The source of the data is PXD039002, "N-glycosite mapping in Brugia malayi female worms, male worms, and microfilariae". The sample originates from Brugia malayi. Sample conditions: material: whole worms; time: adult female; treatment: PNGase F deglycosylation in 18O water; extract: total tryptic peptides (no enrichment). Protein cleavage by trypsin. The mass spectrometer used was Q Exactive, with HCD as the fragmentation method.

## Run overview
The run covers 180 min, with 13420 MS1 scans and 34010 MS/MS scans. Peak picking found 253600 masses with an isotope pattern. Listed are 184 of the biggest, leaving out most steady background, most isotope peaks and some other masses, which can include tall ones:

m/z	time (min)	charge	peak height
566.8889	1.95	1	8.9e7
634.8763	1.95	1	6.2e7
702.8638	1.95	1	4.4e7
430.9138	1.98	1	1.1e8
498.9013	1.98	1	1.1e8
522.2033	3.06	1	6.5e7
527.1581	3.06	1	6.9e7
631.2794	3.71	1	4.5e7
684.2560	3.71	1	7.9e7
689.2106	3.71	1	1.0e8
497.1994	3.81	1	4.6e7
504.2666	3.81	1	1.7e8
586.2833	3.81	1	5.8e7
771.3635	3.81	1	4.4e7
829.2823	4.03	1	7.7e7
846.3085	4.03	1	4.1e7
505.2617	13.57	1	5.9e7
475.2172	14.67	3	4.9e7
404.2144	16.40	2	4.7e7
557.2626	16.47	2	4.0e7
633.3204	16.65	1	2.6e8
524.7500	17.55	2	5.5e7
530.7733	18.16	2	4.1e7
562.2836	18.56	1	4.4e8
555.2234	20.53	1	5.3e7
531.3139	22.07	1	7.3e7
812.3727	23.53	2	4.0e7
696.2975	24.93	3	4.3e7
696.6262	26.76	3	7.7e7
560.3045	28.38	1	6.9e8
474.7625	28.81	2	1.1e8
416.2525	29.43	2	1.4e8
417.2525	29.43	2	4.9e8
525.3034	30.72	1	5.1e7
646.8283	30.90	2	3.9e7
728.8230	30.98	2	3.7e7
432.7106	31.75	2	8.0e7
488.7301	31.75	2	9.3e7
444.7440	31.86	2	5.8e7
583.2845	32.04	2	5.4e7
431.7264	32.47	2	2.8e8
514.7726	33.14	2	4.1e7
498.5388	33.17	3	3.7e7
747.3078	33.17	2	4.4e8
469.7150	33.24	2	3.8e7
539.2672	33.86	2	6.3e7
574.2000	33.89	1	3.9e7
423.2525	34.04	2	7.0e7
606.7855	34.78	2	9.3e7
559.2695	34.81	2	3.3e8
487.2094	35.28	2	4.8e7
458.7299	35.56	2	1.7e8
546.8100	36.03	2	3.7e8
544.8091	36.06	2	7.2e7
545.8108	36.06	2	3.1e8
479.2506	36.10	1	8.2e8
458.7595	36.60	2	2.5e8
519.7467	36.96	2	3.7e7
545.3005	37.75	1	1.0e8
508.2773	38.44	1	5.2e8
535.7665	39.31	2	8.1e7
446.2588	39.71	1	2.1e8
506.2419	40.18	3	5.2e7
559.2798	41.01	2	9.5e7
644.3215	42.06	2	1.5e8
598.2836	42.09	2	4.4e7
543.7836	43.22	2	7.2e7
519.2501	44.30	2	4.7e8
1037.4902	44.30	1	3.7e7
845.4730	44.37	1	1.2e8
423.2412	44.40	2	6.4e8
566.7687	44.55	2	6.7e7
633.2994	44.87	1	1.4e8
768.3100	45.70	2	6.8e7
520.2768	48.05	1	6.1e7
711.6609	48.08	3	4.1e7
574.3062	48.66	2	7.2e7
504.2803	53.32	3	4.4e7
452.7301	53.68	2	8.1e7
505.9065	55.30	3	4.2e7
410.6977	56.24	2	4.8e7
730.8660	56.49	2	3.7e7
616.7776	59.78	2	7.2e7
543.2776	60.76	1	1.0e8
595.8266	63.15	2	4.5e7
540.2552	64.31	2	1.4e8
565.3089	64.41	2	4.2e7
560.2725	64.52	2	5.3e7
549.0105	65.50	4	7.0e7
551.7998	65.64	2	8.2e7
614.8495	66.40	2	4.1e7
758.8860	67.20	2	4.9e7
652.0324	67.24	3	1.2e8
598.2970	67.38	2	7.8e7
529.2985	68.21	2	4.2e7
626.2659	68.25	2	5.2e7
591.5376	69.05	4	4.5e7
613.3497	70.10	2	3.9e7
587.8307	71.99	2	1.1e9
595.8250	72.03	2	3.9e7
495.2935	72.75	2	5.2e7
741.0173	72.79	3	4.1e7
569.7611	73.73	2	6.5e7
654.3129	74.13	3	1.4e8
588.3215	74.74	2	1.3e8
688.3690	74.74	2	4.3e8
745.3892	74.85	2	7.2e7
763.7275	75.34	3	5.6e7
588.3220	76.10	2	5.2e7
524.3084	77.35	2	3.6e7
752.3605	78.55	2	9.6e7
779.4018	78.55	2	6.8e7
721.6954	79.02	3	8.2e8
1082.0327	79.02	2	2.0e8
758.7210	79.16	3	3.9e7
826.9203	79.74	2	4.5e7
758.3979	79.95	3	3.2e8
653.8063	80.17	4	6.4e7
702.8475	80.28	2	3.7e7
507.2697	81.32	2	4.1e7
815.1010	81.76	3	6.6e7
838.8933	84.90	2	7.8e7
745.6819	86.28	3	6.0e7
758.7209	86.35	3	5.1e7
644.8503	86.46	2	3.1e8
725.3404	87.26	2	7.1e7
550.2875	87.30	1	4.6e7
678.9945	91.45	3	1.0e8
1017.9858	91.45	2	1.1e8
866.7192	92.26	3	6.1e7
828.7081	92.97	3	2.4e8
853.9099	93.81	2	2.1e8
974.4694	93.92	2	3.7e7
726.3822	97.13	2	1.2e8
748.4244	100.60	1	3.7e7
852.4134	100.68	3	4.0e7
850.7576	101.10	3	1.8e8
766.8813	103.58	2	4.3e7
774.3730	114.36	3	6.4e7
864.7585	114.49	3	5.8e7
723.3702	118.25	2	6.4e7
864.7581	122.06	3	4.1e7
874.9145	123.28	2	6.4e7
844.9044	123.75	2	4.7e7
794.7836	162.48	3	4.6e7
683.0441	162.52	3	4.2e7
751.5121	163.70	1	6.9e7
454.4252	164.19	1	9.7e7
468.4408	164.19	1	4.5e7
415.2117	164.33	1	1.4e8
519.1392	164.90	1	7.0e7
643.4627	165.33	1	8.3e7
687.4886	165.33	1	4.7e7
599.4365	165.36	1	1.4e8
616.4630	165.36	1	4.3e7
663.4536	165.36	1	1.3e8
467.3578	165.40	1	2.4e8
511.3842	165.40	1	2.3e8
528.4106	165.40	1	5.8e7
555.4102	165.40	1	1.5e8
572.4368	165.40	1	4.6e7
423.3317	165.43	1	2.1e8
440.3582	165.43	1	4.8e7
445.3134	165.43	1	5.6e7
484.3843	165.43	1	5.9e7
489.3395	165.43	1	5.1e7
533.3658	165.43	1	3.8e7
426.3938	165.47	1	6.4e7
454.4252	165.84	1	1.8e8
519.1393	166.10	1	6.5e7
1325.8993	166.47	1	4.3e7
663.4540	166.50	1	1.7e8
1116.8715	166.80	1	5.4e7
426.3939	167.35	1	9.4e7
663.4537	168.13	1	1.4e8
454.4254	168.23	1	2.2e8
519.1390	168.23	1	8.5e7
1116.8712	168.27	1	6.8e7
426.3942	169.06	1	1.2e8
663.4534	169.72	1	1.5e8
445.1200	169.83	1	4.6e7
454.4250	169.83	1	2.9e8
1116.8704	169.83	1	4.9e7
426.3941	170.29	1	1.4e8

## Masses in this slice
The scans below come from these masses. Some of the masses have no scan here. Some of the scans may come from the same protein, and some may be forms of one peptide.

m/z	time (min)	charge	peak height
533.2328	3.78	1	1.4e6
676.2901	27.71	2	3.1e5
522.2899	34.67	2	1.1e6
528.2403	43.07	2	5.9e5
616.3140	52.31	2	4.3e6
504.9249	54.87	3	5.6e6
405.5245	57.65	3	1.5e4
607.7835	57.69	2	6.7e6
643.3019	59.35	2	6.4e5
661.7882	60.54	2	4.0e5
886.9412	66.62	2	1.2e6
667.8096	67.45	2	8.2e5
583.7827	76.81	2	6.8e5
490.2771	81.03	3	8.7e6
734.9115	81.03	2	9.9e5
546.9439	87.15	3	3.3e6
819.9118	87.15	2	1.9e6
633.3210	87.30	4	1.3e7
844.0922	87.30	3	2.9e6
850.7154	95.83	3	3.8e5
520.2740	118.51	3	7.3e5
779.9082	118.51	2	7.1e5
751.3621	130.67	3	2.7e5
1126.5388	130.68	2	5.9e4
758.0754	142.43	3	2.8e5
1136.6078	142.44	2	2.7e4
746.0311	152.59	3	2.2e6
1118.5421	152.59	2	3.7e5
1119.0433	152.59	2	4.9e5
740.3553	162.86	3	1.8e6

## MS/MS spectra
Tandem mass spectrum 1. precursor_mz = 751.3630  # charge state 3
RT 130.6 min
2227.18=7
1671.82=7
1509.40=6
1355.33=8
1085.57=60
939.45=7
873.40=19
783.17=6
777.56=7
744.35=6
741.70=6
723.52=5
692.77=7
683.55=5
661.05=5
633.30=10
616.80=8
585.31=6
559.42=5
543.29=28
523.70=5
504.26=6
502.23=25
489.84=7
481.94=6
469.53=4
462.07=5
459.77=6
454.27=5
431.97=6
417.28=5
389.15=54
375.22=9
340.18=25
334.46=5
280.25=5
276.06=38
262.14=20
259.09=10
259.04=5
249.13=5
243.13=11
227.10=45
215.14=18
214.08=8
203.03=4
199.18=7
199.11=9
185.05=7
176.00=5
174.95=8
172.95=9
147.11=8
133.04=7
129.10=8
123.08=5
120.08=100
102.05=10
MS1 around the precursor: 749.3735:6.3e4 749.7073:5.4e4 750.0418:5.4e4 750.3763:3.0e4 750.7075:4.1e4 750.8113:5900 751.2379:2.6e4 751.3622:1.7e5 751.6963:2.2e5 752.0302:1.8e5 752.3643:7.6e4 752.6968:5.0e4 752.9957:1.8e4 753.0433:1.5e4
Annotated peaks: 120.08 is Imm-F | 1085.57 is y9 | 389.15 is b3 | 227.10 is internal PE | 276.06 is b2 | 543.29 is y9++ | 340.18 is internal PEL | 502.23 is b4 | 262.14 is y2 | 873.40 is b7 | 215.14 is internal LE-CO | 243.13 is internal LE | 259.09 is internal EE | 102.05 is Imm-E | 633.30 is y5 | 199.11 is internal PE-CO | 375.22 is y3 | 616.80 is y10++ | 147.11 is y1 | 129.10 is y1-H2O | 133.04 is a1 | 744.35 is b6 | 504.26 is y4
Rank 1: C[Carbamidomethyl]DLLLEEFM[Oxidation]PELIEELDK [very high, 99%]
Source protein: BMA-SPP-10 (bma-spp-10, A0A1U7F3L5)

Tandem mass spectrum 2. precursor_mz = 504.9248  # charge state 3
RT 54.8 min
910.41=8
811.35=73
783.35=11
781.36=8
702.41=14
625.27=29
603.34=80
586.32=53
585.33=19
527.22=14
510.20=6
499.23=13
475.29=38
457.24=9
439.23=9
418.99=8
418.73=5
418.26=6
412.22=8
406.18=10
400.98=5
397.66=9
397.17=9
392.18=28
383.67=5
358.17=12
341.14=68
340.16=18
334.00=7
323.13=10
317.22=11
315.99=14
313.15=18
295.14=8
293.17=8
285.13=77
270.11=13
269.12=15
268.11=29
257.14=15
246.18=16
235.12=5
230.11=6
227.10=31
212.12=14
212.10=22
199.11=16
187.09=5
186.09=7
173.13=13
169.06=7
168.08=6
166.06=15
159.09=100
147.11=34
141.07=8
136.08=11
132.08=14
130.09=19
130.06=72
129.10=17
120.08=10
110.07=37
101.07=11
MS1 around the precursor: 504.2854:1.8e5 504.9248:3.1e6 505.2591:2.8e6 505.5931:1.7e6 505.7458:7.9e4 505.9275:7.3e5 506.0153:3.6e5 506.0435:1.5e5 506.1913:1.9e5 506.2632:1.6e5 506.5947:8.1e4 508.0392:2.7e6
Annotated peaks: 159.09 is Imm-W | 603.34 is y6 | 285.13 is b2 | 811.35 is b6 | 341.14 is internal PEN | 586.32 is y6-NH3 | 475.29 is y5 | 110.07 is Imm-H | 147.11 is y1 | 227.10 is internal PE | 625.27 is b5 | 212.10 is internal GTA-H2O | 585.33 is y6-H2O | 130.09 is y1-NH3 | 129.10 is y1-H2O | 246.18 is y2 | 199.11 is internal PE-CO | 257.14 is a2 | 702.41 is y7 | 527.22 is internal PENW | 358.17 is internal QGTA | 317.22 is y3 | 783.35 is a6 | 101.07 is Imm-Q | 406.18 is b6++ | 323.13 is internal PEN-H2O | 120.08 is Imm-F | 397.66 is b6-NH3++ | 397.17 is b6-H2O++ | 910.41 is b7 | 293.17 is y6-H2O++ | 186.09 is internal QG | 418.26 is y4 | 230.11 is internal GTA | 235.12 is internal HP
Rank 1: FHPENWVQGTAVK [very high, 99%]
Source protein: Cuticular glutathione peroxidase (P67877)

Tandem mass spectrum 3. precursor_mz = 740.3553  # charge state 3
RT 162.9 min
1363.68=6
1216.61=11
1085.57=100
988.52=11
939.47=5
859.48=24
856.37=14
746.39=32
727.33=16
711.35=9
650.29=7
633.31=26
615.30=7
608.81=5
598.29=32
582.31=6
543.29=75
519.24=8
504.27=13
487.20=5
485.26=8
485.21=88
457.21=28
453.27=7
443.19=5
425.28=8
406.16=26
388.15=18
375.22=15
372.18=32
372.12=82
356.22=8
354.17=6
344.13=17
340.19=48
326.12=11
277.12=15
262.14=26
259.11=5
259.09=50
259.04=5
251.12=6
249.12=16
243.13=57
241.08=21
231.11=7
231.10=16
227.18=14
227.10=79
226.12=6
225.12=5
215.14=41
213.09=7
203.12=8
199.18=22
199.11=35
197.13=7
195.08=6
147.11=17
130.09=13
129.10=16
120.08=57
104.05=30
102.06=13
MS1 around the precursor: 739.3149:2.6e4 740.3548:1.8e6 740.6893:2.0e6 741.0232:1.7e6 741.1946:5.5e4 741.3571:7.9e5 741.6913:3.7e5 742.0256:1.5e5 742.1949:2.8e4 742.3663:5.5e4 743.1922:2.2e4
Compared with scan 1, this peptide measures about 33.02 Da lighter. Recurring here: scan 1's y1, y2, y3, y4, y5, y9 and y9++.
Annotated peaks: 1085.57 is y9 | 485.21 is b4 | 372.12 is b3 | 227.10 is internal PE | 543.29 is y9++ | 120.08 is Imm-F | 243.13 is internal LE | 259.09 is internal EE | 340.19 is internal PEL | 215.14 is internal LE-CO | 199.11 is internal PE-CO | 372.18 is internal LEE | 598.29 is b5 | 746.39 is y6 | 104.05 is Imm-M | 457.21 is a4 | 633.31 is y5 | 406.16 is internal EEF | 262.14 is y2 | 859.48 is y7 | 199.18 is internal LL-CO | 241.08 is internal EE-H2O | 388.15 is internal EEF-H2O | 147.11 is y1 | 344.13 is a3 | 231.10 is internal EE-CO | 727.33 is b6 | 249.12 is internal EF-CO | 129.10 is y1-H2O | 277.12 is internal EF | 375.22 is y3 | 856.37 is b7 | 227.18 is internal LL | 102.06 is Imm-E | 504.27 is y4 | 130.09 is y1-NH3 | 1216.61 is y10 | 988.52 is y8 | 711.35 is internal PELIEE | 356.22 is internal LLE | 485.26 is internal LLEE | 519.24 is internal LEEF | 453.27 is internal PELI | 615.30 is y5-H2O | 354.17 is internal LEE-H2O | 582.31 is internal PELIE | 1363.68 is y11 | 225.12 is internal LE-H2O | 259.11 is internal EF-H2O | 608.81 is y10++ | 487.20 is internal EELD | 259.04 is b2
Rank 1: C[Pyro-carbamidomethyl]DLLLEEFMPELIEELDK [moderate, 75%]
Source protein: BMA-SPP-10 (bma-spp-10, A0A1U7F3L5), if the peptide is right

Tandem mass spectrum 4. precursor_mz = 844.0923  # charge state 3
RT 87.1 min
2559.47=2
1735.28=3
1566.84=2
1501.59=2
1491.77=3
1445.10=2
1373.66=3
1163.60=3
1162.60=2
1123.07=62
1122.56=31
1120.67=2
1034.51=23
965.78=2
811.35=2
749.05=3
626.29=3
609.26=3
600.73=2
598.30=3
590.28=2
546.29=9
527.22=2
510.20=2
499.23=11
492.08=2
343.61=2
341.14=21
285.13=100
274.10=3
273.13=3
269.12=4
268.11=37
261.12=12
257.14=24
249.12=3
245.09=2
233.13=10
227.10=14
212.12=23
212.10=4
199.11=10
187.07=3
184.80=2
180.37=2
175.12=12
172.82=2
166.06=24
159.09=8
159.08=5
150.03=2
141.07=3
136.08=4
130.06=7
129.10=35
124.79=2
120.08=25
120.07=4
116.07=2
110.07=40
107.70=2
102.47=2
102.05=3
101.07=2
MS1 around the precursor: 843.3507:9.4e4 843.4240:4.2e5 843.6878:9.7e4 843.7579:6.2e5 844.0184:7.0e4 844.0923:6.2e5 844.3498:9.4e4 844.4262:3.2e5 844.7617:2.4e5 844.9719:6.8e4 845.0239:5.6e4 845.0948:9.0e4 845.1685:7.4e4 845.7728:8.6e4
Annotated peaks: 285.13 is b2 | 1123.07 is y19++ iso1 | 110.07 is Imm-H | 1122.56 is y19++ | 120.08 is Imm-F | 257.14 is a2 | 1034.51 is y8 | 341.14 is internal PEN | 227.10 is internal PE | 175.12 is y1 | 261.12 is internal PY | 233.13 is internal PY-CO | 199.11 is internal PE-CO | 546.29 is y4 | 159.09 is Imm-W | 159.08 is internal GT | 136.08 is Imm-Y | 626.29 is internal PENWV | 141.07 is internal GT-H2O | 102.05 is Imm-E | 1162.60 is y9 | 527.22 is internal PENW | 811.35 is b6 | 101.07 is Imm-Q
Rank 1: FHPENWVQGTAVKPYIDELER isolated at M+2 [high, 90%]
Source protein: Cuticular glutathione peroxidase (P67877)

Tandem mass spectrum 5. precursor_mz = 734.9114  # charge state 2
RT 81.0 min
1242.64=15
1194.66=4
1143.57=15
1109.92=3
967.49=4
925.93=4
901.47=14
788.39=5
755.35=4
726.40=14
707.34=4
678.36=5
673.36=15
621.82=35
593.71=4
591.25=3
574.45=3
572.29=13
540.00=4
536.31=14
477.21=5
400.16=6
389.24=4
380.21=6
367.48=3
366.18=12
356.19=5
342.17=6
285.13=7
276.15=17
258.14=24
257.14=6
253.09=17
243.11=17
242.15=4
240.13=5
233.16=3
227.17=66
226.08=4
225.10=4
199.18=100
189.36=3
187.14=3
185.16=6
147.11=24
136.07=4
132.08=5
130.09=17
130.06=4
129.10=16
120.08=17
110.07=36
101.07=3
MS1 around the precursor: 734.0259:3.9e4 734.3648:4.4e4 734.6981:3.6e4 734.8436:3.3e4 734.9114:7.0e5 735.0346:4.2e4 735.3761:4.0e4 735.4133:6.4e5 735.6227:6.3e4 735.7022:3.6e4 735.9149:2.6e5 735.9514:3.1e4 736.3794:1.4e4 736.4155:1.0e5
Annotated peaks: 199.18 is a2 | 227.17 is b2 | 110.07 is Imm-H | 621.82 is y10++ | 147.11 is y1 | 258.14 is y2-H2O | 276.15 is y2 | 130.09 is y1-NH3 | 120.08 is Imm-F | 243.11 is internal NQ | 253.09 is internal DH | 129.10 is y1-H2O | 1143.57 is y9 | 1242.64 is y10 | 673.36 is y5 | 536.31 is y4 | 726.40 is precursor-NH3++ | 901.47 is y7 | 572.29 is y9++ | 366.18 is internal LDH | 285.13 is internal HF | 400.16 is internal DHF | 257.14 is internal HF-CO | 342.17 is internal VNQ | 678.36 is y11++ | 788.39 is y6 | 356.19 is internal NQL | 389.24 is y3 | 225.10 is internal DH-CO | 242.15 is internal QL | 101.07 is Imm-Q
Rank 1: LLVNQLDHFIEK [very high, 99%]
Source protein: BMA-SPP-10 (bma-spp-10, A0A1U7F3L5)

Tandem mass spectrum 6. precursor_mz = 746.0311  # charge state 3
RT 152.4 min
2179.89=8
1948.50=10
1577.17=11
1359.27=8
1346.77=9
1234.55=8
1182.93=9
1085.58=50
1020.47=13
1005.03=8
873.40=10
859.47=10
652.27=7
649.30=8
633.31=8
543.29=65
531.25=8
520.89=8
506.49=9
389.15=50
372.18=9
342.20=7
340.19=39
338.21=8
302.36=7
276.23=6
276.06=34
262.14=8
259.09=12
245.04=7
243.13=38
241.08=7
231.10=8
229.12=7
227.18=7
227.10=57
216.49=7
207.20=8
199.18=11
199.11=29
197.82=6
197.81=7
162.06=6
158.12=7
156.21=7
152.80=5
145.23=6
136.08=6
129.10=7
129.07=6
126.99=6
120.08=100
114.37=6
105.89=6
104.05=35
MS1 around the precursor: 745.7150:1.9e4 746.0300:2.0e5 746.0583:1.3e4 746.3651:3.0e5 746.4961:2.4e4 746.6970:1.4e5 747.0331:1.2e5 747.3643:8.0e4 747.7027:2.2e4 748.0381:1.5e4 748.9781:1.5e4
Relative to scan 1, the neutral mass is about 16.00 Da lighter. Shared peaks include scan 1's b2, b3, b7, y2, y5, y9 and y9++.
Annotated peaks: 120.08 is Imm-F | 543.29 is y9++ | 227.10 is internal PE | 389.15 is b3 | 1085.58 is y9 | 340.19 is internal PEL | 243.13 is internal LE | 104.05 is Imm-M | 276.06 is b2 | 199.11 is internal PE-CO | 1020.47 is b8 | 259.09 is internal EE | 199.18 is internal LL-CO | 873.40 is b7 | 859.47 is y7 | 372.18 is internal LEE | 633.31 is y5 | 262.14 is y2 | 231.10 is internal EE-CO | 241.08 is internal EE-H2O | 342.20 is internal DLL | 227.18 is internal LL | 129.10 is y1-H2O | 229.12 is internal DL
Rank 1: C[Carbamidomethyl]DLLLEEFMPELIEELDK [high, 90%]
Source protein: BMA-SPP-10 (bma-spp-10, A0A1U7F3L5)

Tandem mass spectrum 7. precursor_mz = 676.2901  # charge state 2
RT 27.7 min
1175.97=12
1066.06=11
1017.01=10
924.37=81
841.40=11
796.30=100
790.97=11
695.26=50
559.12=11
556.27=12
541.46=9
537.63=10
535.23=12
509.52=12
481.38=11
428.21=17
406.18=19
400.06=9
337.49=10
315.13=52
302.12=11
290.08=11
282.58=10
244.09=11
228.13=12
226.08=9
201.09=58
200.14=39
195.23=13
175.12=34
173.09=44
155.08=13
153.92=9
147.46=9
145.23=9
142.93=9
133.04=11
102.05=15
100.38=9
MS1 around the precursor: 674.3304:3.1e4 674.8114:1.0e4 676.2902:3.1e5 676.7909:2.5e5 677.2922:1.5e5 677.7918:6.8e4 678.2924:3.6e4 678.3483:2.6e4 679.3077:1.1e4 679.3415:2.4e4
Annotated peaks: 796.30 is y6 | 924.37 is y7 | 201.09 is b2 | 315.13 is b3 | 695.26 is y5 | 173.09 is a2 | 200.14 is internal NL-CO | 175.12 is y1 | 406.18 is y3 | 428.21 is b4 | 102.05 is Imm-E | 535.23 is y4 | 556.27 is b5 | 228.13 is internal NL | 290.08 is internal C[Carbamidomethyl]E | 133.04 is Imm-C(cam) | 244.09 is internal EN | 226.08 is internal EN-H2O
Rank 1: AENLQTC[Carbamidomethyl]EAC[Carbamidomethyl]R [very high, 99%]
Source protein: BMA-SPP-10 (bma-spp-10, A0A1U7F3L5)

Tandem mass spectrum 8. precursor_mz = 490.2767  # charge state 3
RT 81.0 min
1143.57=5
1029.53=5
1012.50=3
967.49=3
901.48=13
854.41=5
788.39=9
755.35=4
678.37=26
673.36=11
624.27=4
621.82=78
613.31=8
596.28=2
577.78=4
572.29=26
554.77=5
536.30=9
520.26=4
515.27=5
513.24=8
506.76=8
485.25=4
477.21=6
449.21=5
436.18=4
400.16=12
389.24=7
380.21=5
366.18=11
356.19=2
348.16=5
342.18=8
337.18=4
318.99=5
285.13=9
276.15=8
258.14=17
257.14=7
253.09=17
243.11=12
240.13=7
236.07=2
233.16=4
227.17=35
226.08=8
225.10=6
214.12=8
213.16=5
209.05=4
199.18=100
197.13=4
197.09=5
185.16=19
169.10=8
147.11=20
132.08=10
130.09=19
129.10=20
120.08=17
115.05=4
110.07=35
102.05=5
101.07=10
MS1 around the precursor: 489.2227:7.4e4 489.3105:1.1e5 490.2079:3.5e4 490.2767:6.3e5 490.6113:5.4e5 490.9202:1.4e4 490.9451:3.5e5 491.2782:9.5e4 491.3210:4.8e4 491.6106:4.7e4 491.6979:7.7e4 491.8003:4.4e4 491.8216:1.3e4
The same neutral mass as scan 5, at another charge and at about the same time. The peaks in common include scan 5's y4, y5, y6, y7, y9, y9++, y10++ and y11++.
Annotated peaks: 199.18 is a2 | 621.82 is y10++ | 110.07 is Imm-H | 227.17 is b2 | 572.29 is y9++ | 678.37 is y11++ | 147.11 is y1 | 129.10 is y1-H2O | 130.09 is y1-NH3 | 185.16 is internal LV-CO | 253.09 is internal DH | 120.08 is Imm-F | 258.14 is y2-H2O | 901.48 is y7 | 243.11 is internal NQ | 400.16 is internal DHF | 366.18 is internal LDH | 673.36 is y5 | 101.07 is Imm-Q | 536.30 is y4 | 285.13 is internal HF | 788.39 is y6 | 276.15 is y2 | 214.12 is internal VN | 513.24 is internal LDHF | 342.18 is internal VNQ | 506.76 is y8-NH3++ | 613.31 is y10-NH3++ | 257.14 is internal HF-CO | 389.24 is y3 | 225.10 is internal DH-CO | 515.27 is y8++ | 1029.53 is y8 | 1143.57 is y9 | 213.16 is internal LV | 102.05 is Imm-E | 337.18 is y5++ | 1012.50 is y8-NH3 | 356.19 is internal NQL
Rank 1: LLVNQLDHFIEK [very high, 99%]
Source protein: BMA-SPP-10 (bma-spp-10, A0A1U7F3L5)

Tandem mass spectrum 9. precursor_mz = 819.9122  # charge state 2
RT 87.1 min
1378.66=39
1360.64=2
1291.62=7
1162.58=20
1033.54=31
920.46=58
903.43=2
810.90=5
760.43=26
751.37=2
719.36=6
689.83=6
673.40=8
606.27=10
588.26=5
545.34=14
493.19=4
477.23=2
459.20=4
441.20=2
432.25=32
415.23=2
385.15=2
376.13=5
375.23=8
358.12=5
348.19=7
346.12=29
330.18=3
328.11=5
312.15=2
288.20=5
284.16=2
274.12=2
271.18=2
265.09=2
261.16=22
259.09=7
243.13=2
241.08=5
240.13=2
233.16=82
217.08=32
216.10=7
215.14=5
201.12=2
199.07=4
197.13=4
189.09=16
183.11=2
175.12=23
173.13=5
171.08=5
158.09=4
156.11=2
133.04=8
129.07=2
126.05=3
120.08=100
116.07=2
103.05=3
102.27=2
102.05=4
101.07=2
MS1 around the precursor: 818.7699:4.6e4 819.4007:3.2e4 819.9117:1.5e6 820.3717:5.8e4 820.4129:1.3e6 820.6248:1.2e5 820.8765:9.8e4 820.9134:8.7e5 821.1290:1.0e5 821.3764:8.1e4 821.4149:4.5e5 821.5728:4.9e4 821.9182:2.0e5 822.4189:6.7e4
Annotated peaks: 120.08 is Imm-F | 233.16 is a2 | 920.46 is y8 | 1378.66 is y12 | 217.08 is internal SE | 432.25 is y4 | 1033.54 is y9 | 346.12 is internal SEE | 760.43 is y7 | 175.12 is y1 | 261.16 is b2 | 1162.58 is y10 | 189.09 is internal SE-CO | 545.34 is y5 | 606.27 is b5 | 673.40 is y6 | 375.23 is y3 | 133.04 is Imm-C(cam) | 216.10 is internal SQ | 259.09 is internal EE | 348.19 is b3 | 1291.62 is y11 | 719.36 is b6 | 689.83 is y12++ | 588.26 is b5-H2O | 288.20 is y2 | 328.11 is internal SEE-H2O | 810.90 is precursor-H2O++ | 215.14 is internal EI-CO | 358.12 is internal C[Carbamidomethyl]SQ-H2O | 241.08 is internal EE-H2O | 173.13 is internal IS-CO | 376.13 is internal C[Carbamidomethyl]SQ | 199.07 is internal SE-H2O | 459.20 is internal ISEE | 158.09 is y1-NH3 | 102.05 is Imm-E | 330.18 is b3-H2O | 201.12 is internal IS | 477.23 is b4 | 101.07 is Imm-Q | 1360.64 is y12-H2O | 271.18 is y2-NH3 | 183.11 is internal IS-H2O | 415.23 is y4-NH3 | 274.12 is internal IC[Carbamidomethyl] | 903.43 is y8-NH3 | 243.13 is internal EI
Rank 1: FISEEIC[Carbamidomethyl]SQLGSLR [very high, 99%]
Source protein: BMA-SPP-10 (bma-spp-10, A0A1U7F3L5)

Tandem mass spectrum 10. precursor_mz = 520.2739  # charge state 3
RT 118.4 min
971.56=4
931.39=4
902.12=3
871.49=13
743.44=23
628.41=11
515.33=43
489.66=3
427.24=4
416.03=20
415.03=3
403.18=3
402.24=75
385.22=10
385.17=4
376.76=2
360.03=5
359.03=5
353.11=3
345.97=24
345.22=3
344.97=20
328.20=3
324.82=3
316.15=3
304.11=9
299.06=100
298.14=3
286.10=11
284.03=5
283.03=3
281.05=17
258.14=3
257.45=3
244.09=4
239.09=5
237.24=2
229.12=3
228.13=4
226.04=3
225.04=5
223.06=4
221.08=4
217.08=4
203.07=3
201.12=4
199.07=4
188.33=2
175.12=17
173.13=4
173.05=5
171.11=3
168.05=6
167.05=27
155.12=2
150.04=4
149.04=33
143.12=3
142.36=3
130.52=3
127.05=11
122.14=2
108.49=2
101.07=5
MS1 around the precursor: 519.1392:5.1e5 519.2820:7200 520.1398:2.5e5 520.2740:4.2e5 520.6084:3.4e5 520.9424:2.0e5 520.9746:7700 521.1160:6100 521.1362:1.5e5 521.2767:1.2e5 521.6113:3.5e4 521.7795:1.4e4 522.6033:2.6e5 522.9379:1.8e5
Annotated peaks: 402.24 is y4 | 515.33 is y5 | 743.44 is y7 | 175.12 is y1 | 871.49 is y8 | 286.10 is internal SDT-H2O | 628.41 is y6 | 385.22 is y4-NH3 | 304.11 is internal SDT | 101.07 is Imm-Q | 173.05 is b2 | 228.13 is internal LGG | 427.24 is y8-H2O++ | 931.39 is b9 | 403.18 is internal SDTV | 298.14 is internal DIS-H2O | 328.20 is y3-NH3 | 316.15 is internal DIS | 258.14 is a3 | 345.22 is y3
Rank 1: GDISDTVQDLLGGLR [very high, 99%]
Source protein: GMP reductase (bma-gmpr-1, A0A0K0JBQ6)

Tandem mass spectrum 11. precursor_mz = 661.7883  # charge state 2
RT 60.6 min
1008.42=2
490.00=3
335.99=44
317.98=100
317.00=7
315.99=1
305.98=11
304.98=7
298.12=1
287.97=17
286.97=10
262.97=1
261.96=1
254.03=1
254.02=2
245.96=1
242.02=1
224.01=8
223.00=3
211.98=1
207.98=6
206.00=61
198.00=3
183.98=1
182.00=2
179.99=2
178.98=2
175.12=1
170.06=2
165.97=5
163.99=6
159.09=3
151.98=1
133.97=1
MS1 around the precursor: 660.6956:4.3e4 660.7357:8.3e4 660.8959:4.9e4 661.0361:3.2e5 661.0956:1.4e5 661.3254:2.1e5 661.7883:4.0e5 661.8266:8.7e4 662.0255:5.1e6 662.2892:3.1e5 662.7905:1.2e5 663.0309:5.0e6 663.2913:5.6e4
Annotated peaks: 159.09 is Imm-W | 1008.42 is y8 | 298.12 is b2-NH3 | 175.12 is y1
Rank 1: WQMTDEELDR [low, 60%]
Source protein: Bm5116 (Bm1_29220, A0A0K0JHL4), if the peptide is right

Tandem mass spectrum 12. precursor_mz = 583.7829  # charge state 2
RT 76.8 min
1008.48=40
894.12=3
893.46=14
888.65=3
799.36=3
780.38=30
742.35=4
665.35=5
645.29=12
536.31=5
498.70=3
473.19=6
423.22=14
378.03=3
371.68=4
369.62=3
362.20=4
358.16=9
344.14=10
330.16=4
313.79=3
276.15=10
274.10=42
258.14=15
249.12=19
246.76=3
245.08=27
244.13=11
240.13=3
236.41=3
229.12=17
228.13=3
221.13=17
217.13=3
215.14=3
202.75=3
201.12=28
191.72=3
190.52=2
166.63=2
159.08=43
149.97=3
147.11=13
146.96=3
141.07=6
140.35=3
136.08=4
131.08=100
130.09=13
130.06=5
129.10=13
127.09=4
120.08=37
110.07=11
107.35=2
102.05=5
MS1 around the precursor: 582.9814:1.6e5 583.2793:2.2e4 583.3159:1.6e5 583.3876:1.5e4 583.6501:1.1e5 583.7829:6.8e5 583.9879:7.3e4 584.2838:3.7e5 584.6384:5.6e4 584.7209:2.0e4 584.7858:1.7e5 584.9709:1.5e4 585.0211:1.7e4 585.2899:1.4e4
Annotated peaks: 131.08 is a2 | 159.08 is b2 | 274.10 is b3 | 1008.48 is y8 | 120.08 is Imm-F | 780.38 is y6 | 201.12 is internal DL-CO | 245.08 is internal DE | 229.12 is internal DL | 258.14 is y2-H2O | 423.22 is y3 | 893.46 is y7 | 129.10 is y1-H2O | 147.11 is y1 | 130.09 is y1-NH3 | 276.15 is y2 | 344.14 is internal DLD | 358.16 is internal LDE | 141.07 is b2-H2O | 473.19 is internal DLDE | 102.05 is Imm-E | 536.31 is y4 | 665.35 is y5
Rank 1: SADLDELFEK [very high, 99%]
Source protein: Bm5116 (Bm1_29220, A0A0K0JHL4)

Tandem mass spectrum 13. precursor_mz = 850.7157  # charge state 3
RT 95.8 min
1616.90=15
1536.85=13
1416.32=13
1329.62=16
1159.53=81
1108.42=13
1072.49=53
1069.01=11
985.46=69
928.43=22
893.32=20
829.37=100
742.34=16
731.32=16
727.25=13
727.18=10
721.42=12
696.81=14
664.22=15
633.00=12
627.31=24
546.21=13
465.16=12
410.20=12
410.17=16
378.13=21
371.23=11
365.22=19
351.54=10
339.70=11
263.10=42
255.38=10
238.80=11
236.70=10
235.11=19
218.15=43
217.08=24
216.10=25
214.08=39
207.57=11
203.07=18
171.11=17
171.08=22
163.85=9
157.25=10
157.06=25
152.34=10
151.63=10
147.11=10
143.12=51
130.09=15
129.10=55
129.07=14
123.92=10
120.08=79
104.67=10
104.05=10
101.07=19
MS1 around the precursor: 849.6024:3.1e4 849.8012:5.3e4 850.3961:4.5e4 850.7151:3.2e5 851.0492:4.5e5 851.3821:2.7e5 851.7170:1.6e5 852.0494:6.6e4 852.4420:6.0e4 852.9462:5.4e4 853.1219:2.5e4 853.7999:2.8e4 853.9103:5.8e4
Annotated peaks: 829.37 is y7 | 1159.53 is y11 | 120.08 is Imm-F | 985.46 is y9 | 129.10 is y1-H2O | 1072.49 is y10 | 143.12 is internal IG-CO | 218.15 is y2 | 263.10 is internal DF | 216.10 is internal SQ | 217.08 is b2 | 627.31 is y5 | 928.43 is y8 | 378.13 is internal DFD | 893.32 is b8 | 101.07 is Imm-Q | 365.22 is y3 | 235.11 is internal DF-CO | 203.07 is internal DS | 171.11 is internal IG | 1329.62 is y13 | 410.17 is internal FDF | 742.34 is y6 | 130.09 is y1-NH3 | 1108.42 is b10 | 546.21 is b5 | 465.16 is internal SDFD | 371.23 is internal IGIS | 104.05 is Imm-M | 147.11 is y1
Rank 1: TDSNQDTMSQIGISSGVSDFDFAK [very high, 99%]
Source protein: GMP reductase (bma-gmpr-1, A0A0K0JBQ6)

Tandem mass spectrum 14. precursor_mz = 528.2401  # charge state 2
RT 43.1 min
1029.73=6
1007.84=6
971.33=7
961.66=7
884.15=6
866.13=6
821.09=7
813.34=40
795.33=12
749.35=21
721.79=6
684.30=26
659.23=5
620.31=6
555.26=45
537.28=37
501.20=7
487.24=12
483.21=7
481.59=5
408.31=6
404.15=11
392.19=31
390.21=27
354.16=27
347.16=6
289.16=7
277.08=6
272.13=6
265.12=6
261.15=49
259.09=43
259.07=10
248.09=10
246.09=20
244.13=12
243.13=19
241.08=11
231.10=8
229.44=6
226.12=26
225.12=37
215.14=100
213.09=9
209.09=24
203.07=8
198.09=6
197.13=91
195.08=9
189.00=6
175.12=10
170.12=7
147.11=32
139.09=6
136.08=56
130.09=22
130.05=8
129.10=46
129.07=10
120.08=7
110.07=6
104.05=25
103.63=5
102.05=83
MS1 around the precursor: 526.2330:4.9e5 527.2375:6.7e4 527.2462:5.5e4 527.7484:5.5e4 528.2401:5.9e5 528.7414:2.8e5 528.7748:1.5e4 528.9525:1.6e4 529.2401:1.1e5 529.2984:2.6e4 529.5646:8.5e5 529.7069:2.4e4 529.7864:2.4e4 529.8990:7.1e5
Annotated peaks: 215.14 is a2 | 102.05 is a1 | 136.08 is Imm-Y | 261.15 is y2 | 129.10 is y1-H2O | 555.26 is y4 | 259.09 is internal EE | 813.34 is y6 | 225.12 is b2-H2O | 147.11 is y1 | 392.19 is y3 | 354.16 is b3-H2O | 684.30 is y5 | 104.05 is Imm-M | 130.09 is y1-NH3 | 246.09 is internal MN | 243.13 is b2 | 795.33 is b6 | 244.13 is y2-NH3 | 241.08 is internal EE-H2O | 231.10 is internal EE-CO | 483.21 is b4-H2O
Rank 1: ELEEYMNK [very high, 99%]
Source protein: Bm5116 (Bm1_29220, A0A0K0JHL4)

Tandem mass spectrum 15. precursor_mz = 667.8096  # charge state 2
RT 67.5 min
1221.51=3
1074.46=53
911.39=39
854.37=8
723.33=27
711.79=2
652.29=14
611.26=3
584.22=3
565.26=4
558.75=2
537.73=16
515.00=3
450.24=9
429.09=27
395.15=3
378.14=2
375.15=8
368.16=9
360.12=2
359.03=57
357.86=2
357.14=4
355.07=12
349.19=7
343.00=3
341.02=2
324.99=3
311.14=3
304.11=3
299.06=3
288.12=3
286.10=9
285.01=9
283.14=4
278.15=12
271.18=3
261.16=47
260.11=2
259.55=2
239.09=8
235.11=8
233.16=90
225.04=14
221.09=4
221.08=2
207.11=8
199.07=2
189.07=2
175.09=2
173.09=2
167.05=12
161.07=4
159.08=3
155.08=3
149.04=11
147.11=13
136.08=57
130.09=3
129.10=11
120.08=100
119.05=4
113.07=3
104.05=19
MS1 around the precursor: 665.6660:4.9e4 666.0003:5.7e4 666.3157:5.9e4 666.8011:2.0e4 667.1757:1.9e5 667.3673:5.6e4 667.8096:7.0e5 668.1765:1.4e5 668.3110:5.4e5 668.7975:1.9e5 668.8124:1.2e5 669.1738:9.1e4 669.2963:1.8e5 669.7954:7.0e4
Annotated peaks: 120.08 is Imm-F | 233.16 is a2 | 136.08 is Imm-Y | 1074.46 is y10 | 261.16 is b2 | 911.39 is y9 | 723.33 is y7 | 104.05 is Imm-M | 537.73 is y10++ | 652.29 is y6 | 147.11 is y1 | 278.15 is y2 | 129.10 is y1-H2O | 368.16 is internal FYG | 286.10 is internal SDT-H2O | 450.24 is y4 | 375.15 is internal ASDT | 854.37 is y8 | 349.19 is y3 | 283.14 is internal FY-CO | 161.07 is internal GM-CO | 221.09 is internal YG | 565.26 is y5 | 159.08 is internal AS | 288.12 is internal DTA | 130.09 is y1-NH3 | 155.08 is internal TA-H2O | 1221.51 is y11 | 311.14 is internal FY | 611.26 is y11++ | 304.11 is internal SDT | 189.07 is internal GM | 173.09 is internal TA | 260.11 is internal GMA
Rank 1: LFYGMASDTAMK [very high, 99%]
Source protein: GMP reductase (bma-gmpr-1, A0A0K0JBQ6)

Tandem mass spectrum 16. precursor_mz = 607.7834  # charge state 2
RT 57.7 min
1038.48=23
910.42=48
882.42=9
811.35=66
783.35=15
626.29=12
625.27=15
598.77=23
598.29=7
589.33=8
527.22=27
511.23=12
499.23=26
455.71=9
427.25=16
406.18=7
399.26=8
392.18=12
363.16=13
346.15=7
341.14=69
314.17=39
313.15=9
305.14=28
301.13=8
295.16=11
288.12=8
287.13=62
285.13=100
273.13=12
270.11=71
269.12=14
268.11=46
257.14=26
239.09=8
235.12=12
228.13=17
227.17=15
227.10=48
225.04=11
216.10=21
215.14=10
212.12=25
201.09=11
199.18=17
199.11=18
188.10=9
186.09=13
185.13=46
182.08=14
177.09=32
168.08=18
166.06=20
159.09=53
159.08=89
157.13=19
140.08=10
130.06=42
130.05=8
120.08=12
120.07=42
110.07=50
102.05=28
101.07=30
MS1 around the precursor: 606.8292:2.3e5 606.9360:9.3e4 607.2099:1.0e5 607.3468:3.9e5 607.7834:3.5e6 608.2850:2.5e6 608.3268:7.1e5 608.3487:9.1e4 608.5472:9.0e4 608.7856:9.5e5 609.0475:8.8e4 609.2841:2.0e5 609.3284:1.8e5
Against scan 2, this peptide measures about 298.20 Da lighter. Shared peaks include that scan's b2, b5, b6, b6++ and b7. Shifted by that mass: scan 2's y4 to 120.07 (y1 here), y5 to 177.09 (y2 here), y6 to 305.14 (y3 here).
Annotated peaks: 285.13 is b2 | 159.08 is y2-H2O | 341.14 is internal PEN | 811.35 is b6 | 287.13 is y3-H2O | 159.09 is Imm-W | 110.07 is Imm-H | 227.10 is internal PE | 910.42 is b7 | 120.07 is y1 | 177.09 is y2 | 101.07 is Imm-Q | 305.14 is y3 | 102.05 is y1-H2O | 527.22 is internal PENW | 257.14 is a2 | 598.77 is precursor-H2O++ | 1038.48 is b8 | 199.11 is internal PE-CO | 228.13 is internal VQ | 783.35 is a6 | 625.27 is b5 | 186.09 is internal QG | 511.23 is b4 | 120.08 is Imm-F | 273.13 is internal NW-CO | 626.29 is internal PENWV | 235.12 is internal HP | 882.42 is a7 | 455.71 is b7++ | 301.13 is internal NW | 288.12 is y3-NH3 | 406.18 is b6++
Rank 1: FHPENWVQGT [very high, 99%]
Source protein: Cuticular glutathione peroxidase (P67877)

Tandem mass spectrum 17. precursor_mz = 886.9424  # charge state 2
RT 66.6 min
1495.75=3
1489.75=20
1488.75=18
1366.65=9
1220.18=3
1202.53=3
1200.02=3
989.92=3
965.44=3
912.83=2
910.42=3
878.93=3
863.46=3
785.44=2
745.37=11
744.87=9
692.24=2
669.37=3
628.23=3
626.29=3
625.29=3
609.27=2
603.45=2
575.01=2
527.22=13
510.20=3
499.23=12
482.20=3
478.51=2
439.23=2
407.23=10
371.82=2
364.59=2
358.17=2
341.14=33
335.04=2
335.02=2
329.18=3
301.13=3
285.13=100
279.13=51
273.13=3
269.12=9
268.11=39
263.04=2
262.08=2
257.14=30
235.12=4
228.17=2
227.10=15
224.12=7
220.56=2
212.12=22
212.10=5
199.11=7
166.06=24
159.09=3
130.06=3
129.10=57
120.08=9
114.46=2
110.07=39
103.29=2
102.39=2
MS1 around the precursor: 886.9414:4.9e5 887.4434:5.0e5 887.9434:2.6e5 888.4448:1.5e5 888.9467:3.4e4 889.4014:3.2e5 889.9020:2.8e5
Annotated peaks: 285.13 is b2 | 279.13 is y2 | 110.07 is Imm-H | 341.14 is internal PEN | 257.14 is a2 | 1489.75 is y13 iso1 | 1488.75 is y13 | 227.10 is internal PE | 527.22 is internal PENW | 745.37 is y13++ iso1 | 407.23 is y3 | 120.08 is Imm-F | 744.87 is y13++ | 1366.65 is b12 | 199.11 is internal PE-CO | 235.12 is internal HP | 329.18 is internal GTAV | 910.42 is b7 | 301.13 is internal NW | 273.13 is internal NW-CO | 863.46 is y8 | 159.09 is Imm-W | 626.29 is internal PENWV | 625.29 is b11-H2O++ | 358.17 is internal QGTA | 228.17 is internal VK
Rank 1: FHPENWVQGTAVKPY [very low, 35%]
Source protein: Cuticular glutathione peroxidase (P67877), if the peptide is right

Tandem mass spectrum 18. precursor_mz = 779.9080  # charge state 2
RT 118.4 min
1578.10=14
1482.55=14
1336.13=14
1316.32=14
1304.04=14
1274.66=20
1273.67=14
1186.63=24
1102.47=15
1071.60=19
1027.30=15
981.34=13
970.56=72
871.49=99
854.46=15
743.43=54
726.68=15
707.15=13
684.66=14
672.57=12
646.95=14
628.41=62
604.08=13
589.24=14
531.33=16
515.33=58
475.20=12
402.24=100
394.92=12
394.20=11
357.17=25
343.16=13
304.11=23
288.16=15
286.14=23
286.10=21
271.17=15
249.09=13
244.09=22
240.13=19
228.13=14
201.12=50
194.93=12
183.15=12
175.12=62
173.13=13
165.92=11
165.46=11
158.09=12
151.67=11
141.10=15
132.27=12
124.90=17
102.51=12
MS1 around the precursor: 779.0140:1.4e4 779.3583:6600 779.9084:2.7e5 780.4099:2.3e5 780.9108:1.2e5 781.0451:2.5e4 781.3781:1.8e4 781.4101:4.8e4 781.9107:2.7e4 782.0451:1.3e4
Same neutral mass as scan 10, at another charge and at about the same time. Shared peaks include that scan's y1, y4, y5, y6, y7 and y8.
Annotated peaks: 402.24 is y4 | 871.49 is y8 | 970.56 is y9 | 628.41 is y6 | 175.12 is y1 | 515.33 is y5 | 743.43 is y7 | 201.12 is internal IS | 357.17 is internal QDL | 1186.63 is y11 | 304.11 is internal SDT | 286.14 is b3 | 244.09 is internal QD | 286.10 is internal SDT-H2O | 1071.60 is y10 | 271.17 is y2-NH3 | 854.46 is y8-NH3 | 1273.67 is y12 | 228.13 is internal VQ | 589.24 is b6 | 343.16 is internal VQD | 173.13 is internal IS-CO | 158.09 is y1-NH3
Rank 1: GDISDTVQDLLGGLR [very high, 99%]
Source protein: GMP reductase (bma-gmpr-1, A0A0K0JBQ6)

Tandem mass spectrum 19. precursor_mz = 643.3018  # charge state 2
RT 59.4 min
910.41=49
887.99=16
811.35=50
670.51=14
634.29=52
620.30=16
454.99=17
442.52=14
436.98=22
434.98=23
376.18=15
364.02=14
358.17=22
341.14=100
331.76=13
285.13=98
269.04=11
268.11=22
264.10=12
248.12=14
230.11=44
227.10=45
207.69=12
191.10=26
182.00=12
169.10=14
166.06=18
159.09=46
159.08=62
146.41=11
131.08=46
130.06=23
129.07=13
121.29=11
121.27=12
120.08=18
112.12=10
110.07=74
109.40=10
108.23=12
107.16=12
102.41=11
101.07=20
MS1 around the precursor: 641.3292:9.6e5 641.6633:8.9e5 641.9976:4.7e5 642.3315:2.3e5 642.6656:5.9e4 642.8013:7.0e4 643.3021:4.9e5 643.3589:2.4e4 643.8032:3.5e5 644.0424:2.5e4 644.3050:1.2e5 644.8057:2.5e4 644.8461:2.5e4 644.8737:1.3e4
Compared with scan 16, the neutral mass is about 71.04 Da heavier. Recurring here: that scan's b2, b6 and b7. Shifted by that mass: scan 16's y1 to 191.10 (y2 here), y2 to 248.12 (y3 here), y3 to 376.18 (y4 here).
Annotated peaks: 341.14 is internal PEN | 285.13 is b2 | 110.07 is Imm-H | 159.08 is internal GT | 634.29 is precursor-H2O++ | 811.35 is b6 | 910.41 is b7 | 159.09 is Imm-W | 131.08 is internal GT-CO | 227.10 is internal PE | 230.11 is y3-H2O | 191.10 is y2 | 358.17 is y4-H2O | 101.07 is Imm-Q | 120.08 is Imm-F | 376.18 is y4 | 248.12 is y3
Rank 1: FHPENWVQGTA [very high, 99%]
Source protein: Cuticular glutathione peroxidase (P67877)

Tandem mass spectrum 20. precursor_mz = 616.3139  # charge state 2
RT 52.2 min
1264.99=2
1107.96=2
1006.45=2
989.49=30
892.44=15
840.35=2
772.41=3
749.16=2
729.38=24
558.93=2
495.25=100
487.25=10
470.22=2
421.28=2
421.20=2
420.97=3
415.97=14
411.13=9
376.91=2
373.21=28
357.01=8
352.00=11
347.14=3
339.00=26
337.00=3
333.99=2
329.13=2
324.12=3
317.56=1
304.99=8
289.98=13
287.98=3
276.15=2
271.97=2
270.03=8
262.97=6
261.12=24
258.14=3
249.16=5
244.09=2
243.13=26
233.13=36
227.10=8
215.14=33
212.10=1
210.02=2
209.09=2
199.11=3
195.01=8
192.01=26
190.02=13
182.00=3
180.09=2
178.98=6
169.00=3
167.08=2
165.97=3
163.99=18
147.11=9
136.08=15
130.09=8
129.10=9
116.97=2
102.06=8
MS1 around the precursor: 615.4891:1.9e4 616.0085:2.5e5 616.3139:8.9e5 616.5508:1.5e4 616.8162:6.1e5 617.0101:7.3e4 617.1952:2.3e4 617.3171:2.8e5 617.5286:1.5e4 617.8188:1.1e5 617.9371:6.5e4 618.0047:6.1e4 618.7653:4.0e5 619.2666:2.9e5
Annotated peaks: 495.25 is y8++ | 233.13 is internal PY-CO | 215.14 is a2 | 989.49 is y8 | 373.21 is y3 | 243.13 is b2 | 729.38 is y6 | 261.12 is internal PY | 892.44 is y7 | 136.08 is Imm-Y | 487.25 is y4 | 147.11 is y1 | 129.10 is y1-H2O | 102.06 is Imm-E | 130.09 is y1-NH3 | 227.10 is internal EP | 199.11 is internal EP-CO | 258.14 is y2-H2O | 209.09 is internal EP-H2O | 276.15 is y2 | 244.09 is internal EN | 470.22 is y4-NH3 | 212.10 is internal NP
Rank 1: LEPYLENPEK [very high, 99%]
Source protein: BMA-SPP-10 (bma-spp-10, A0A1U7F3L5)

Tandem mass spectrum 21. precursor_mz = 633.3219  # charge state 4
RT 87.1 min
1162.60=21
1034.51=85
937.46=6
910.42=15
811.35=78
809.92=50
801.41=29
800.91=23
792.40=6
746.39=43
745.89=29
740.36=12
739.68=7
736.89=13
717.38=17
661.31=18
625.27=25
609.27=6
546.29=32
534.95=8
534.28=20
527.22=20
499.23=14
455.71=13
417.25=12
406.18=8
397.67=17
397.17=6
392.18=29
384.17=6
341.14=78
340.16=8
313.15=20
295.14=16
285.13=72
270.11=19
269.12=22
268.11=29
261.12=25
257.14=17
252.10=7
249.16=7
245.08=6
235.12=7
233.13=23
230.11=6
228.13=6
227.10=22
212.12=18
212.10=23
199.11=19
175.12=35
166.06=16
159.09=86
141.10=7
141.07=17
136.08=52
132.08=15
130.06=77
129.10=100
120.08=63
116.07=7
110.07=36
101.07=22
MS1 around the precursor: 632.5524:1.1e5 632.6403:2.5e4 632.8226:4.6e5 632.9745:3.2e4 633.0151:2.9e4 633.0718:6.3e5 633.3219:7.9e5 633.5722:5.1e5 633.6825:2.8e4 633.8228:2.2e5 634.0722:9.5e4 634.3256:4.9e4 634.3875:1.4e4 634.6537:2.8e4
Annotated peaks: 159.09 is Imm-W | 1034.51 is y8 | 811.35 is b6 | 341.14 is internal PEN | 285.13 is b2 | 120.08 is Imm-F | 136.08 is Imm-Y | 809.92 is y14++ | 746.39 is y13++ iso1 | 110.07 is Imm-H | 175.12 is y1 | 546.29 is y4 | 801.41 is y14-NH3++ | 745.89 is y13++ | 392.18 is internal YID | 625.27 is b5 | 261.12 is internal PY | 212.10 is internal GTA-H2O | 233.13 is internal PY-CO | 800.91 is y14-H2O++ | 227.10 is internal PE | 101.07 is Imm-Q | 1162.60 is y9 | 527.22 is internal PENW | 199.11 is internal PE-CO | 661.31 is y5 | 397.67 is b6-NH3++ | 717.38 is y12++ | 257.14 is a2 | 910.42 is b7 | 736.89 is y13-H2O++ | 455.71 is b7++ | 417.25 is y3 | 406.18 is b6++ | 235.12 is internal HP | 245.08 is internal DE | 937.46 is y7 | 228.13 is internal VQ | 230.11 is internal GTA | 397.17 is b6-H2O++
Rank 1: FHPENWVQGTAVKPYIDELER isolated at M+2 [very high, 99%]
Source protein: Cuticular glutathione peroxidase (P67877)

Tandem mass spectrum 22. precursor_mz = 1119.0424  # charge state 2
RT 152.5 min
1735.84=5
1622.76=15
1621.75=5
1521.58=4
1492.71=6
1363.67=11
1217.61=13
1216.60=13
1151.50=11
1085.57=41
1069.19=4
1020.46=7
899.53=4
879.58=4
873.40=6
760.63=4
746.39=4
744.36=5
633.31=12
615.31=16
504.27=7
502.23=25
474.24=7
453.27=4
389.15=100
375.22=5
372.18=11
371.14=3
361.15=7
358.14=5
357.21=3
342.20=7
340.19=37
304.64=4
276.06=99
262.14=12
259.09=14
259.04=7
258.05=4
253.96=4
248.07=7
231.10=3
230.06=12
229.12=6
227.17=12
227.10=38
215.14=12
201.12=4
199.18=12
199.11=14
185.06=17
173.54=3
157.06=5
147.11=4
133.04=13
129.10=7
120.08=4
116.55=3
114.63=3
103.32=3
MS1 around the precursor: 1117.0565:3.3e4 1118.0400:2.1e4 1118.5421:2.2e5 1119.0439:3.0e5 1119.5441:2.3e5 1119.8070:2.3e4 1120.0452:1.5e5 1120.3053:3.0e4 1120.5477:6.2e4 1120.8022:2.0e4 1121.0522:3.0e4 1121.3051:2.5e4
Annotated peaks: 389.15 is b3 | 276.06 is b2 | 1085.57 is y9 | 227.10 is internal PE | 340.19 is internal PEL | 502.23 is b4 | 615.31 is b5 | 1622.76 is y13 iso1 | 259.09 is internal EE | 199.11 is internal PE-CO | 133.04 is a1 | 1217.61 is y10 iso1 | 1216.60 is y10 | 199.18 is internal LL-CO | 633.31 is y5 | 262.14 is y2 | 227.17 is internal LL | 372.18 is internal LEE | 1363.67 is y11 | 1151.50 is b9 | 361.15 is a3 | 1020.46 is b8 | 474.24 is a4 | 504.27 is y4 | 342.20 is internal DLL | 129.10 is y1-H2O | 248.07 is a2 | 873.40 is b7 | 1492.71 is y12 | 229.12 is internal DL | 375.22 is y3 | 358.14 is internal MPE | 1621.75 is y13 | 744.36 is b6 | 120.08 is Imm-F | 746.39 is y6 | 453.27 is internal PELI | 201.12 is internal DL-CO | 147.11 is y1 | 258.05 is b2-H2O | 371.14 is b3-H2O | 357.21 is y3-H2O | 231.10 is internal EE-CO
Rank 1: C[Carbamidomethyl]DLLLEEFMPELIEELDK isolated at M+1 [very high, 99%]
Source protein: BMA-SPP-10 (bma-spp-10, A0A1U7F3L5)

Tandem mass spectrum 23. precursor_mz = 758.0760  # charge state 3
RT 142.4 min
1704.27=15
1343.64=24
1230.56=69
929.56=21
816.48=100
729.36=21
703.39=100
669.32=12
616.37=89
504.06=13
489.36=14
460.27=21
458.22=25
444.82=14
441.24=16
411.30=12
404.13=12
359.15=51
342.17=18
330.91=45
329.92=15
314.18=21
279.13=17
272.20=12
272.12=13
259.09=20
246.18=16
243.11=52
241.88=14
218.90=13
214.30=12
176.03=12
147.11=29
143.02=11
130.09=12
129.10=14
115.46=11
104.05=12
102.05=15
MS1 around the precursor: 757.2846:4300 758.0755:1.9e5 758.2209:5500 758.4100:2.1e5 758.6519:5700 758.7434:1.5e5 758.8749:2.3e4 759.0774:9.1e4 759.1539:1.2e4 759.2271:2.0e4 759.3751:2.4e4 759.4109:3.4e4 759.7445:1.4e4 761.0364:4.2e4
Annotated peaks: 816.48 is y8 | 703.39 is y7 | 616.37 is y6 | 1230.56 is b12 | 243.11 is b3 | 359.15 is internal SGVD | 147.11 is y1 | 1343.64 is b13 | 460.27 is y4 | 929.56 is y9 | 314.18 is a4 | 259.09 is internal EE | 342.17 is b4 | 441.24 is b5 | 246.18 is y2 | 102.05 is Imm-E | 129.10 is y1-H2O | 272.12 is internal GVD | 104.05 is Imm-M | 130.09 is y1-NH3
Rank 1: AGNVVTGEMIEELILSGVDVVK [very high, 99%]
Source protein: GMP reductase (bma-gmpr-1, A0A0K0JBQ6)

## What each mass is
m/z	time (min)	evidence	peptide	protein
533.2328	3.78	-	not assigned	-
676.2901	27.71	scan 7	AENLQTC[Carbamidomethyl]EAC[Carbamidomethyl]R	bma-spp-10
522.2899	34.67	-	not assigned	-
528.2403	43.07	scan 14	ELEEYMNK	Bm5116 (A0A0K0JHL4)
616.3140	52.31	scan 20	LEPYLENPEK	bma-spp-10
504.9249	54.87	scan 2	FHPENWVQGTAVK	Cuticular glutathione peroxidase (P67877)
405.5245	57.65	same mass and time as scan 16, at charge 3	FHPENWVQGT	Cuticular glutathione peroxidase (P67877)
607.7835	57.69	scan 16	FHPENWVQGT	Cuticular glutathione peroxidase (P67877)
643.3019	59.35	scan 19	FHPENWVQGTA	Cuticular glutathione peroxidase (P67877)
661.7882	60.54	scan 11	WQMTDEELDR (uncertain)	Bm5116 (A0A0K0JHL4), if the peptide is right
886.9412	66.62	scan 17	FHPENWVQGTAVKPY (only a guess)	Cuticular glutathione peroxidase (P67877), if the peptide is right
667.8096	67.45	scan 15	LFYGMASDTAMK	bma-gmpr-1
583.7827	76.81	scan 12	SADLDELFEK	Bm5116 (A0A0K0JHL4)
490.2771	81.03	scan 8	LLVNQLDHFIEK	bma-spp-10
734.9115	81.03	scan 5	LLVNQLDHFIEK	bma-spp-10
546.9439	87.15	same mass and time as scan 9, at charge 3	FISEEIC[Carbamidomethyl]SQLGSLR	bma-spp-10
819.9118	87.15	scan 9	FISEEIC[Carbamidomethyl]SQLGSLR	bma-spp-10
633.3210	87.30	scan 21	FHPENWVQGTAVKPYIDELER isolated at M+2	Cuticular glutathione peroxidase (P67877)
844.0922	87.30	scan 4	FHPENWVQGTAVKPYIDELER isolated at M+2	Cuticular glutathione peroxidase (P67877)
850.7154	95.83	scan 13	TDSNQDTMSQIGISSGVSDFDFAK	bma-gmpr-1
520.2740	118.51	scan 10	GDISDTVQDLLGGLR	bma-gmpr-1
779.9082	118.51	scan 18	GDISDTVQDLLGGLR	bma-gmpr-1
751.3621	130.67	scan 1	C[Carbamidomethyl]DLLLEEFM[Oxidation]PELIEELDK	bma-spp-10
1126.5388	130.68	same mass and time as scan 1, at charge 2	C[Carbamidomethyl]DLLLEEFM[Oxidation]PELIEELDK	bma-spp-10
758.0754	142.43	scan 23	AGNVVTGEMIEELILSGVDVVK	bma-gmpr-1
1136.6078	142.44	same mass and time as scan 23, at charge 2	AGNVVTGEMIEELILSGVDVVK	bma-gmpr-1
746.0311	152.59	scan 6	C[Carbamidomethyl]DLLLEEFMPELIEELDK	bma-spp-10
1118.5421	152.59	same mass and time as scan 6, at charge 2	C[Carbamidomethyl]DLLLEEFMPELIEELDK	bma-spp-10
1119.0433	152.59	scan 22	C[Carbamidomethyl]DLLLEEFMPELIEELDK isolated at M+1	bma-spp-10
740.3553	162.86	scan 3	C[Pyro-carbamidomethyl]DLLLEEFMPELIEELDK (uncertain)	bma-spp-10, if the peptide is right

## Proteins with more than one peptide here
- Scans 1, 5, 6, 7, 8, 9, 20 and 22: 5 peptides of BMA-SPP-10 (bma-spp-10, A0A1U7F3L5). These scans cover residues 87-108, 172-185, 188-205 and 267-277 of its 350 residues. Scan 3 may belong here too.
- Scans 2, 4, 16, 19 and 21: 4 peptides of Cuticular glutathione peroxidase (P67877). These scans cover residues 201-221 of its 223 residues. Scan 17 may belong here too.
- Scans 10, 13, 15, 18 and 23: 4 peptides of GMP reductase (bma-gmpr-1, A0A0K0JBQ6). These scans cover residues 92-115, 159-180, 268-279 and 302-316 of its 364 residues.
- Scans 12 and 14: 2 peptides of Bm5116 (Bm1_29220, A0A0K0JHL4). These scans cover residues 110-119 and 232-239 of its 252 residues. Scan 11 may belong here too.